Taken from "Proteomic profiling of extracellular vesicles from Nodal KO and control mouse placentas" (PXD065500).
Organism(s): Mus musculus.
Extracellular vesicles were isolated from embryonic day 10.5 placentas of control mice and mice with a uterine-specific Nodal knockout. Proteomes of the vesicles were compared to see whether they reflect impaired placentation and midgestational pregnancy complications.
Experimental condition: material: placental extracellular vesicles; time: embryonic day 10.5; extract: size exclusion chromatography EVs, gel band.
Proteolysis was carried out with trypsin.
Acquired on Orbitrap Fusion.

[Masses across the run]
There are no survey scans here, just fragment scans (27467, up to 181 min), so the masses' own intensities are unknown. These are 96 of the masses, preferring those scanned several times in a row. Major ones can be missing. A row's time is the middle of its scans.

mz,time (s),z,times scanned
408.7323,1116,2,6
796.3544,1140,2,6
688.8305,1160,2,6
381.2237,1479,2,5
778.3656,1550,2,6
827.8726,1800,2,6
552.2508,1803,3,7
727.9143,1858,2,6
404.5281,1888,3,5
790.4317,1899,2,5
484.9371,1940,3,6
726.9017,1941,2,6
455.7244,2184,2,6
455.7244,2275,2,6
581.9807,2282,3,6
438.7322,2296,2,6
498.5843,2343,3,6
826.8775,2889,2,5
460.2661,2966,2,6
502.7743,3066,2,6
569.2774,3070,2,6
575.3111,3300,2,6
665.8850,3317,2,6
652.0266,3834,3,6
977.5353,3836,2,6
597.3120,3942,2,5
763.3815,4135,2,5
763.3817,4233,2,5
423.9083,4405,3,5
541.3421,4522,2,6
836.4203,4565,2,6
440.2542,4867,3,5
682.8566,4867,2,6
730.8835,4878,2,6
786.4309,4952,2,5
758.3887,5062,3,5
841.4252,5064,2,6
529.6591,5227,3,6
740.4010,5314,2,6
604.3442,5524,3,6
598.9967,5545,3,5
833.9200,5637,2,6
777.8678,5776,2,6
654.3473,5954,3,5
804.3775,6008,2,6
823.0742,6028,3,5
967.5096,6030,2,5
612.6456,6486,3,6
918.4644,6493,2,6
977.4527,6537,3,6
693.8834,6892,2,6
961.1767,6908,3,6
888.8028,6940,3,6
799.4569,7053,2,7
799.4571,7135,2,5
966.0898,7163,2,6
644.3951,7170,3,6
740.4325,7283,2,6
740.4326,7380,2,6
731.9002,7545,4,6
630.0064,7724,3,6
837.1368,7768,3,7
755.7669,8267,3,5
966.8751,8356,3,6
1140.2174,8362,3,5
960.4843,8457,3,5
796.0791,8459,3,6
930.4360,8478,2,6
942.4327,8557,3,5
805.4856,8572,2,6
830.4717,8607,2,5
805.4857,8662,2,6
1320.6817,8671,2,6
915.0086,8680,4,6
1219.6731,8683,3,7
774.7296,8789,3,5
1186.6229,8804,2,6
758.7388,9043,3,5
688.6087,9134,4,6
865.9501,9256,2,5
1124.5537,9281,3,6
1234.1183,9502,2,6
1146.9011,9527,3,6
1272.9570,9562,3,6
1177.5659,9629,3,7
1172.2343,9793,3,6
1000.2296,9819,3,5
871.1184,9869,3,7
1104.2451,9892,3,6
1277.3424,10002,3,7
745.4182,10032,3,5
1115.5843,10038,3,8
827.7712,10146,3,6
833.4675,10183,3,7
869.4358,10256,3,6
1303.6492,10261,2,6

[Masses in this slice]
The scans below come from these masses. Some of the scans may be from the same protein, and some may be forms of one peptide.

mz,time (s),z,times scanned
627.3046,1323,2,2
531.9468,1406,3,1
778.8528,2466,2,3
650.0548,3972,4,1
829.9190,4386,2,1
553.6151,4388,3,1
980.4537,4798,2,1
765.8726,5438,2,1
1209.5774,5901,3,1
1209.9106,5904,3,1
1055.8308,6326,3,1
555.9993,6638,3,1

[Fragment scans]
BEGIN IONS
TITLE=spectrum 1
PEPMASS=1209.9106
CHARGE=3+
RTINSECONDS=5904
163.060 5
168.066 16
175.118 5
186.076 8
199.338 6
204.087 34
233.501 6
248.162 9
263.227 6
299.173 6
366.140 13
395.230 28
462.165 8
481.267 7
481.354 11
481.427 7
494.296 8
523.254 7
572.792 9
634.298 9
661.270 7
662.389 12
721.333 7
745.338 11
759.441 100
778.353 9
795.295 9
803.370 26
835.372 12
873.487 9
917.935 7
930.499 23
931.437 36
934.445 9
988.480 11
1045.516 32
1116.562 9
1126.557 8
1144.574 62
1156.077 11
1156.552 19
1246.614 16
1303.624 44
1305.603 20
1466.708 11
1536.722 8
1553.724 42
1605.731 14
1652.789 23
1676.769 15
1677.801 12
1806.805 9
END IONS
Annotated peaks:
248.162: y(2) +TK
395.230: y(3) +F
494.296: y(4) +V
662.389: y(6) +PA
759.441: y(7) +P
873.487: y(8) +N
930.499: y(9) +G
1246.614: y(12) +SNN[+0.9840]
1303.624: y(13) +G
1466.708: y(14) +Y
1553.724: y(15) +S
1652.789: y(16) +V
634.298: b(6)
721.333: b(7) +S
778.353: b(8) +G
835.372: b(9) +G
1045.516: b(11) +PL
523.254: b(11)(2+)
1144.574: b(12) +V
572.792: b(12)(2+)
1305.603: b(13) +C[+58.0055]
1605.731: b(16) +SNV
803.370: b(16)(2+)
1676.769: b(17) +A
931.437: b(19)(2+) +QG
1536.722: y(15)-NH3
1126.557: b(12)-H2O
745.338: b(15)-NH3(2+)
299.173: int VAQ
462.165: int VC[+58.0055]SN
Peptide call: SAFRGDSGGPLVC[+58.0055]SNVAQGIVSYGSNN[+0.9840]GNPPAVFTK via the M+1 peak (50%); else SAFRGDSGGPLVC[+58.0055]SNVAQGIVSYGSN[+0.9840]NGNPPAVFTK via the M+1 peak (35%)
From: Cathepsin G (Ctsg, P28293)

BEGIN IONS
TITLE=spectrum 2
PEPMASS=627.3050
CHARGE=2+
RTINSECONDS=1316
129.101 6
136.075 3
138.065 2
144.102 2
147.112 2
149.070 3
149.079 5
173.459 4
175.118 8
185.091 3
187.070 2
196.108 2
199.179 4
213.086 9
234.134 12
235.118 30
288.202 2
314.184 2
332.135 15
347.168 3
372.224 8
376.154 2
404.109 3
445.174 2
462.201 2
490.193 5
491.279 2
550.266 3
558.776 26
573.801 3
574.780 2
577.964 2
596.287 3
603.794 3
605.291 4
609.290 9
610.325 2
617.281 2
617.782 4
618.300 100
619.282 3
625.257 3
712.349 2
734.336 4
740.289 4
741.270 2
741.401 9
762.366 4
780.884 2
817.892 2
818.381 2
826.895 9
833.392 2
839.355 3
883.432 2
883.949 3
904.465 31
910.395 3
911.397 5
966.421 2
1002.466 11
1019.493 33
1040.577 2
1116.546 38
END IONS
Annotated peaks:
175.118: y(1) +R
288.202: y(2) +I
314.184: y(5)(2+) +PQN
741.401: y(6) +N
904.465: y(7) +Y
1019.493: y(8) +D
1116.546: y(9) +P
558.776: y(9)(2+)
235.118: b(2) +HP
966.421: b(8)
610.325: y(5)-NH3
1002.466: y(8)-NH3
550.266: y(9)-NH3(2+)
332.135: b(3)-H2O
618.300: prec-H2O(2+)
185.091: int PD-CO
213.086: int PD
376.154: int PDY
490.193: int PDYN
136.075: imm Y
Peptide call: HPDYNPQNIR (99%)
From: Cathepsin G (Ctsg, P28293)

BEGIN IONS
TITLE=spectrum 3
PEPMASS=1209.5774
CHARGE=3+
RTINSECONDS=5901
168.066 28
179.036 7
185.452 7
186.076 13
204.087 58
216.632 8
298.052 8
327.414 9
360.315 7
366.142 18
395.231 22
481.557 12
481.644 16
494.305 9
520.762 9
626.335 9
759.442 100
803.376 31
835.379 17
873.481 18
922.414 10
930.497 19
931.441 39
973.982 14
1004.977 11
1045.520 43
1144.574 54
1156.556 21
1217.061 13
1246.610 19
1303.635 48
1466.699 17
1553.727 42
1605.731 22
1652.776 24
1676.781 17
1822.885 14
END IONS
Annotated peaks:
395.231: y(3) +FTK
494.305: y(4) +V
759.442: y(7) +PPA
873.481: y(8) +N
930.497: y(9) +G
1246.610: y(12) +SN[+0.9840]N
1303.635: y(13) +G
1466.699: y(14) +Y
1553.727: y(15) +S
1652.776: y(16) +V
1822.885: y(18) +GI
835.379: b(9)
1045.520: b(11) +PL
1144.574: b(12) +V
1605.731: b(16)
803.376: b(16)(2+)
1676.781: b(17) +A
931.441: b(19)(2+) +QG
922.414: b(19)-H2O(2+)
Peptide call: SAFRGDSGGPLVC[+58.0055]SNVAQGIVSYGSN[+0.9840]NGNPPAVFTK (45%); else SAFRGDSGGPLVC[+58.0055]SNVAQGIVSYGSNN[+0.9840]GNPPAVFTK (30%)
From: Cathepsin G (Ctsg, P28293), if the peptide is right

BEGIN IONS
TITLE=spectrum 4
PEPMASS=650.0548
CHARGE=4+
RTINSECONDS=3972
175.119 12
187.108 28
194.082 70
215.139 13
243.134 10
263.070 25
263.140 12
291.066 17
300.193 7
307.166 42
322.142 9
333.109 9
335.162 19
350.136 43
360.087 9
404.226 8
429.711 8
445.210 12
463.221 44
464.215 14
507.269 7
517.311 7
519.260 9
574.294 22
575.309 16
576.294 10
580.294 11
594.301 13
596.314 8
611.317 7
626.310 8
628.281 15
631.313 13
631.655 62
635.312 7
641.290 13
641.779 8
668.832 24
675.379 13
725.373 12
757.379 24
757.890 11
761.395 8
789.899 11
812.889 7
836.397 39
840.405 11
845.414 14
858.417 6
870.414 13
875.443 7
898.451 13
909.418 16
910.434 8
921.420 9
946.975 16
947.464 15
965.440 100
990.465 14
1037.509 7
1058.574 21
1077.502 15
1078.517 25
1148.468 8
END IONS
Annotated peaks:
175.119: y(1) +R
909.418: y(8)
1037.509: y(9) +K
519.260: y(9)(2+)
611.317: y(11)(2+) +AL
668.832: y(12)(2+) +D
725.373: y(13)(2+) +I
789.899: y(14)(2+) +E
870.414: y(15)(2+) +C[+58.0055]
507.269: b(4)
594.301: b(5) +S
757.379: b(6) +Y
858.417: b(7) +T
429.711: b(7)(2+)
1148.468: b(9) +C[+58.0055]E
845.414: y(8)-CH4SO
757.890: y(14)-CH4SO(2+)
576.294: b(5)-H2O
840.405: b(7)-H2O
836.397: b(14)-NH3(2+)
910.434: y(8)+i
Peptide call: HQIQSYTC[+58.0055]EIDALKGTNDSLM[+15.9949]R (90%)
From: Desmin (Des, P31001)

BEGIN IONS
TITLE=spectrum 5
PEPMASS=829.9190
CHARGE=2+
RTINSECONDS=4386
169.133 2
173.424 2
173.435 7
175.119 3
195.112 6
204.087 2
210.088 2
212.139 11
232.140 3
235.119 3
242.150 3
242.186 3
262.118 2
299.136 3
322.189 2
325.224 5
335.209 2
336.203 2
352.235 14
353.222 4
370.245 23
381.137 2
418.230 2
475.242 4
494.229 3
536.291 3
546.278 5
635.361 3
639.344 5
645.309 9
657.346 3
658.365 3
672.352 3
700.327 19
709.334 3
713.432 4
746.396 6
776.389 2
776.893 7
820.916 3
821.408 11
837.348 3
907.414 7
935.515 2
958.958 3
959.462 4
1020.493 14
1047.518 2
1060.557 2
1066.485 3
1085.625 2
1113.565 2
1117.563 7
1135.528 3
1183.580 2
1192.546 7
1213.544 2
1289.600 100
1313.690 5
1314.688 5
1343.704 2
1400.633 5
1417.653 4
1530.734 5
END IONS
Annotated peaks:
175.119: y(1) +R
232.140: y(2) +G
418.230: y(3) +W
475.242: y(4) +G
546.278: y(5) +A
746.396: y(7) +TV
907.414: y(8) +C[+58.0055]
1020.493: y(9) +L
1135.528: y(10) +D
1192.546: y(11) +G
1289.600: y(12) +P
645.309: y(12)(2+)
1417.653: y(13) +Q
709.334: y(13)(2+)
1530.734: y(14) +L
242.186: b(2) +KL
370.245: b(3) +Q
639.344: b(6) +PGD
1113.565: b(10)
1400.633: y(13)-NH3
700.327: y(13)-H2O(2+)
352.235: b(3)-H2O
353.222: b(3)-NH3
820.916: prec-H2O(2+)
821.408: prec-NH3(2+)
242.150: int LQ
Peptide call: KLQPGDLC[+58.0055]TVAGWGR (90%)
From: Cathepsin G (Ctsg, P28293)

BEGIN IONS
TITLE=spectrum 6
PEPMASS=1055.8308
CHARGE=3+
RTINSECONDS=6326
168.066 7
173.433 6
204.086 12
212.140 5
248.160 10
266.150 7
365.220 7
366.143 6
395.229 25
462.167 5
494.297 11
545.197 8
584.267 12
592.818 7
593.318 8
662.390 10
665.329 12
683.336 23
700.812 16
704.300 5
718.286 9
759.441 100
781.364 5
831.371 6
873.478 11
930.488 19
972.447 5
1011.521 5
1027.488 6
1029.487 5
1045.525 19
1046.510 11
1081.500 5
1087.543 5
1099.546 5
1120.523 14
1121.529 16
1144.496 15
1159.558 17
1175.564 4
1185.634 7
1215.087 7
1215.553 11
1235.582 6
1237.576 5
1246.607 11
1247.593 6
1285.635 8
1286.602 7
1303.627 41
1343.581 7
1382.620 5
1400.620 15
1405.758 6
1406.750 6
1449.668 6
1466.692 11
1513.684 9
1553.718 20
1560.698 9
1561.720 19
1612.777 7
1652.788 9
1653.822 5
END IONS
Annotated peaks:
248.160: y(2) +TK
395.229: y(3) +F
494.297: y(4) +V
662.390: y(6) +PA
759.441: y(7) +P
873.478: y(8) +N
930.488: y(9) +G
1045.525: y(10) +N[+0.9840]
1159.558: y(11) +N
1246.607: y(12) +S
1303.627: y(13) +G
1466.692: y(14) +Y
1553.718: y(15) +S
1652.788: y(16) +V
584.267: b(7)
683.336: b(8) +V
1144.496: b(12)
1215.553: b(13) +A
1343.581: b(14) +Q
1400.620: b(15) +G
1513.684: b(16) +I
1612.777: b(17) +V
1285.635: y(13)-H2O
1286.602: y(13)-NH3
1449.668: y(14)-NH3
665.329: b(8)-H2O
1382.620: b(15)-H2O
266.150: int PPA
365.220: int PPAV
462.167: int VC[+58.0055]SN
1247.593: y(12)+i
Peptide call: GDSGGPLVC[+58.0055]SNVAQGIVSYGSNN[+0.9840]GNPPAVFTK (90%)
From: Cathepsin G (Ctsg, P28293)

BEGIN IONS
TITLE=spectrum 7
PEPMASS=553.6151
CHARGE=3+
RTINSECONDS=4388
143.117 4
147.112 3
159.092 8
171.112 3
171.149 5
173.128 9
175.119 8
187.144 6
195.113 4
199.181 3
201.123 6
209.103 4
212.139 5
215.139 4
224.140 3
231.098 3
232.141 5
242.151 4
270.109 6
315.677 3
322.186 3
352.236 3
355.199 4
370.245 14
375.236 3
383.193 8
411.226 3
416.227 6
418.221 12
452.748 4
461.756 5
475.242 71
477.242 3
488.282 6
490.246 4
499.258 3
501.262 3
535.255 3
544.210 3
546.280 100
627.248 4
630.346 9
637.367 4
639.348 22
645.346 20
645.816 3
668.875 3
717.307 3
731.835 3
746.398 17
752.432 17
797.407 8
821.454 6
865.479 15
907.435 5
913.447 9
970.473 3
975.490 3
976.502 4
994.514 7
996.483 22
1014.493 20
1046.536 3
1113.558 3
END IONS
The same neutral mass as scan 5, in a different charge state and at about the same time. Recurring here: scan 5's b(6), b(10), y(1), y(2), y(3), y(4), y(5) and y(7).
Annotated peaks:
175.119: y(1) +R
232.141: y(2) +G
418.221: y(3) +W
475.242: y(4) +G
546.280: y(5) +A
645.346: y(6) +V
746.398: y(7) +T
370.245: b(3) +KLQ
639.348: b(6) +PGD
752.432: b(7) +L
913.447: b(8) +C[+58.0055]
1014.493: b(9) +T
1113.558: b(10) +V
352.236: b(3)-H2O
996.483: b(9)-H2O
143.117: int VA-CO
171.112: int VA
173.128: int TV-CO
201.123: int TV
242.151: int LQ
270.109: int PGD
383.193: int PGDL
544.210: int PGDLC[+58.0055]
159.092: imm W
Peptide call: KLQPGDLC[+58.0055]TVAGWGR (90%)
From: Cathepsin G (Ctsg, P28293)

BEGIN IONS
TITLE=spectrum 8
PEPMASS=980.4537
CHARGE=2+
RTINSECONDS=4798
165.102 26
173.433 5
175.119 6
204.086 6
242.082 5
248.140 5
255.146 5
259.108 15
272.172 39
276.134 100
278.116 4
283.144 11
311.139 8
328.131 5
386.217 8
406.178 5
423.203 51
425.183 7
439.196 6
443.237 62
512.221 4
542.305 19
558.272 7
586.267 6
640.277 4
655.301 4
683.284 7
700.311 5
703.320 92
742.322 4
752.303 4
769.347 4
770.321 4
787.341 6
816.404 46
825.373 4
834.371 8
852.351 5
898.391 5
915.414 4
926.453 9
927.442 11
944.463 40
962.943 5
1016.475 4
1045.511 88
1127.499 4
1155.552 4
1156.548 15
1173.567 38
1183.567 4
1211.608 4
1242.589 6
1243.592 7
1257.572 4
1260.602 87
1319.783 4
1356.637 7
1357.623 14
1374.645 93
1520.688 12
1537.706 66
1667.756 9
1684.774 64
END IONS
Annotated peaks:
175.119: y(1) +R
272.172: y(2) +P
386.217: y(3) +N
443.237: y(4) +G
542.305: y(5) +V
703.320: y(6) +C[+58.0055]
816.404: y(7) +I
944.463: y(8) +Q
1045.511: y(9) +T
1173.567: y(10) +Q
1260.602: y(11) +S
1374.645: y(12) +N
1537.706: y(13) +Y
1684.774: y(14) +F
276.134: b(2) +FQ
423.203: b(3) +F
586.267: b(4) +Y
700.311: b(5) +N
787.341: b(6) +S
255.146: y(2)-NH3
927.442: y(8)-NH3
1155.552: y(10)-H2O
1156.548: y(10)-NH3
1242.589: y(11)-H2O
1356.637: y(12)-H2O
1357.623: y(12)-NH3
1520.688: y(13)-NH3
1667.756: y(14)-NH3
834.371: y(14)-NH3(2+)
259.108: b(2)-NH3
406.178: b(3)-NH3
683.284: b(5)-NH3
770.321: b(6)-NH3
248.140: a(2)
558.272: a(4)
278.116: int YN
283.144: int FY-CO
311.139: int FY
425.183: int FYN
439.196: int QFY
512.221: int FYNS
1243.592: y(11)-H2O+i
Peptide call: FQFYNSQTQIC[+58.0055]VGNPR (90%)
From: Cathepsin G (Ctsg, P28293)

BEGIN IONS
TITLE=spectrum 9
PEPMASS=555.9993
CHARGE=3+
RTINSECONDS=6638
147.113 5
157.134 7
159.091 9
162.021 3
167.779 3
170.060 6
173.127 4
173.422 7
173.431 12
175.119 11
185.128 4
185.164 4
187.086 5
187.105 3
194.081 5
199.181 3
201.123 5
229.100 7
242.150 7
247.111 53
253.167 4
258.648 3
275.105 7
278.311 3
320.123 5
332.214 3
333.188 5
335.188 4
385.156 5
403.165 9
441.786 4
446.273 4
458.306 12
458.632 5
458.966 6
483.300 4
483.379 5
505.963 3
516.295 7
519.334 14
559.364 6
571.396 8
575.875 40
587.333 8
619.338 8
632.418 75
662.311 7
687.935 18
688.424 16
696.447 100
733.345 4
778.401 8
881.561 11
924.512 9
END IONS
Annotated peaks:
175.119: y(1) +R
458.306: y(4) +AVL
571.396: y(5) +L
881.561: y(9)
519.334: y(10)(2+) +R
575.875: y(11)(2+) +L
632.418: y(12)(2+) +L
696.447: y(13)(2+) +Q
275.105: b(2) +C[+58.0055]L
403.165: b(3) +Q
687.935: y(13)-NH3(2+)
385.156: b(3)-H2O
247.111: a(2)
157.134: int LA-CO
185.128: int LA
242.150: int LQ
Peptide call: C[+58.0055]LQLLRPGGVLAVLR (90%)
From: Catechol O-methyltransferase domain-containing protein 1 (Comtd1, Q8BIG7)

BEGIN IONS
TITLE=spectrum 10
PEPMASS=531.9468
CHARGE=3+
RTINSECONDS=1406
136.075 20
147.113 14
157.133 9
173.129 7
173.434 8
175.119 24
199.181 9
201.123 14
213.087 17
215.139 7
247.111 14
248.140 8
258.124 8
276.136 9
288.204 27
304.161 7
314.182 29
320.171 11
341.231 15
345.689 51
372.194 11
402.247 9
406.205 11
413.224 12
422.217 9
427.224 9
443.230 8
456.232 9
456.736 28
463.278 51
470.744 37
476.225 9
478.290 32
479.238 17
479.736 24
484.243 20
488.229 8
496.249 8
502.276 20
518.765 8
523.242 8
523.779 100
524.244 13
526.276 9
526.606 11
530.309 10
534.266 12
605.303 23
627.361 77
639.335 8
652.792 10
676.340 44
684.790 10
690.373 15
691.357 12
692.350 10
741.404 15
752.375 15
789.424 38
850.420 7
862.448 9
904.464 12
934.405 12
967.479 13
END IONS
Compared with scan 2, this peptide measures about 340.22 Da heavier. Recurring here: scan 2's y(1), y(2), y(5)(2+), y(6) and y(7).
Annotated peaks:
175.119: y(1) +R
288.204: y(2) +I
402.247: y(3) +N
530.309: y(4) +Q
627.361: y(5) +P
314.182: y(5)(2+)
741.404: y(6) +N
904.464: y(7) +Y
341.231: b(3) +AIR
478.290: b(4) +H
690.373: b(6) +PD
345.689: b(6)(2+)
427.224: b(7)(2+) +Y
967.479: b(8) +N
484.243: b(8)(2+)
157.133: a(2)
526.276: prec-NH3(3+)
213.087: int PD
136.075: imm Y
526.606: prec-NH3(3+)+i
Peptide call: AIRHPDYNPQNIR (99%)
From: Cathepsin G (Ctsg, P28293)

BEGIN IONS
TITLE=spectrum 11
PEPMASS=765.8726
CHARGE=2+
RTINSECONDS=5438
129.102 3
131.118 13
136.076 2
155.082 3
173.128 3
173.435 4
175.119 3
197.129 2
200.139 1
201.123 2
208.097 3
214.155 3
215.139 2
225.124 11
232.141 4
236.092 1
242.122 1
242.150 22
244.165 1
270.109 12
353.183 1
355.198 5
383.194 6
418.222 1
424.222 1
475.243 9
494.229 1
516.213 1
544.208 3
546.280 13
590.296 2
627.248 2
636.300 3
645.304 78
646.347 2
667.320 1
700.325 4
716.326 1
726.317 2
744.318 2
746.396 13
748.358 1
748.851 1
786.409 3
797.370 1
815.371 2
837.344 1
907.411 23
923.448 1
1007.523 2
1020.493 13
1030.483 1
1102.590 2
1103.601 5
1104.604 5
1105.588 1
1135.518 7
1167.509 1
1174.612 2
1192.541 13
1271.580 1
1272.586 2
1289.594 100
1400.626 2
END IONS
Relative to scan 5, the neutral mass is about 128.09 Da lighter. The peaks in common include that scan's y(5), y(7), y(8), y(9), y(10), y(11), y(12) and y(12)(2+). Shifted by that mass: scan 5's b(3) to 242.150 (b(2) here).
Annotated peaks:
175.119: y(1) +R
232.141: y(2) +G
418.222: y(3) +W
475.243: y(4) +G
546.280: y(5) +A
746.396: y(7) +TV
907.411: y(8) +C[+58.0055]
1020.493: y(9) +L
1135.518: y(10) +D
1192.541: y(11) +G
1289.594: y(12) +P
645.304: y(12)(2+)
242.150: b(2) +LQ
1271.580: y(12)-H2O
636.300: y(12)-H2O(2+)
1400.626: y(13)-NH3
700.325: y(13)-H2O(2+)
225.124: b(2)-NH3
494.229: b(5)-NH3
214.155: a(2)
155.082: int PG
173.128: int TV-CO
201.123: int TV
270.109: int PGD
383.194: int PGDL
544.208: int PGDLC[+58.0055]
1272.586: y(12)-H2O+i
Peptide call: LQPGDLC[+58.0055]TVAGWGR (90%)
From: Cathepsin G (Ctsg, P28293)

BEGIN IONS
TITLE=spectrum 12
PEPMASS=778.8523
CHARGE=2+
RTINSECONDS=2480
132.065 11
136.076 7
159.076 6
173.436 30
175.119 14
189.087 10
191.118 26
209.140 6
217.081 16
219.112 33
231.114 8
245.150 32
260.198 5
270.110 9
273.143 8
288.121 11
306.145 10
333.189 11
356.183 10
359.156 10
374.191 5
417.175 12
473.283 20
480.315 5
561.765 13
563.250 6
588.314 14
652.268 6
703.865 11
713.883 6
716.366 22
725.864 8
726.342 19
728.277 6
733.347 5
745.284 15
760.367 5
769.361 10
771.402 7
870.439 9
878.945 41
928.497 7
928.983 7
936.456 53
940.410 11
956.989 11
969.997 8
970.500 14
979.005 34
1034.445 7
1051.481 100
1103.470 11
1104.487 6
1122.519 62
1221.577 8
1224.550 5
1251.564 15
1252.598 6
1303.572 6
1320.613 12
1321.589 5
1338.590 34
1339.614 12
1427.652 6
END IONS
Annotated peaks:
175.119: y(1) +R
473.283: y(4) +NIA
588.314: y(5) +D
716.366: y(6) +Q
936.456: y(8) +GY
1051.481: y(9) +N[+0.9840]
1122.519: y(10) +A
561.765: y(10)(2+)
1251.564: y(11) +E
1338.590: y(12) +S
219.112: b(2) +FA
306.145: b(3) +S
1034.445: y(9)-NH3
417.175: b(4)-H2O
191.118: a(2)
159.076: int AS
189.087: int SE-CO
217.081: int SE
270.110: int ASE-H2O
288.121: int ASE
359.156: int ASEA
136.076: imm Y
1339.614: y(12)+i
Peptide call: FASEAN[+0.9840]GYQDNIAR (40%)
From: Desmin (Des, P31001), if the peptide is right

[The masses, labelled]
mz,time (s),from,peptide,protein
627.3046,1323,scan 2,HPDYNPQNIR,Ctsg
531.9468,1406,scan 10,AIRHPDYNPQNIR,Ctsg
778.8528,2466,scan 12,FASEAN[+0.9840]GYQDNIAR (only a guess),"Des, if the peptide is right"
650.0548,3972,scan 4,HQIQSYTC[+58.0055]EIDALKGTNDSLM[+15.9949]R,Des
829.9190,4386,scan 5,KLQPGDLC[+58.0055]TVAGWGR,Ctsg
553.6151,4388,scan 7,KLQPGDLC[+58.0055]TVAGWGR,Ctsg
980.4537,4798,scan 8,FQFYNSQTQIC[+58.0055]VGNPR,Ctsg
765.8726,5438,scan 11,LQPGDLC[+58.0055]TVAGWGR,Ctsg
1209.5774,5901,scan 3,SAFRGDSGGPLVC[+58.0055]SNVAQGIVSYGSN[+0.9840]NGNPPAVFTK (only a guess),"Ctsg, if the peptide is right"
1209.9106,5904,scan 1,SAFRGDSGGPLVC[+58.0055]SNVAQGIVSYGSNN[+0.9840]GNPPAVFTK via the M+1 peak (uncertain),Ctsg
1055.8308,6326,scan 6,GDSGGPLVC[+58.0055]SNVAQGIVSYGSNN[+0.9840]GNPPAVFTK,Ctsg
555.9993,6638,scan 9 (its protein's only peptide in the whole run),C[+58.0055]LQLLRPGGVLAVLR,Comtd1 (rests on one peptide)

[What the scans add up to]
- Scans 1, 2, 5, 6, 7, 8, 10 and 11: 7 peptides of Cathepsin G (Ctsg, P28293). These scans cover residues 94-106, 135-149, 176-191 and 195-230 of its 261 residues. Scan 3 may belong here too.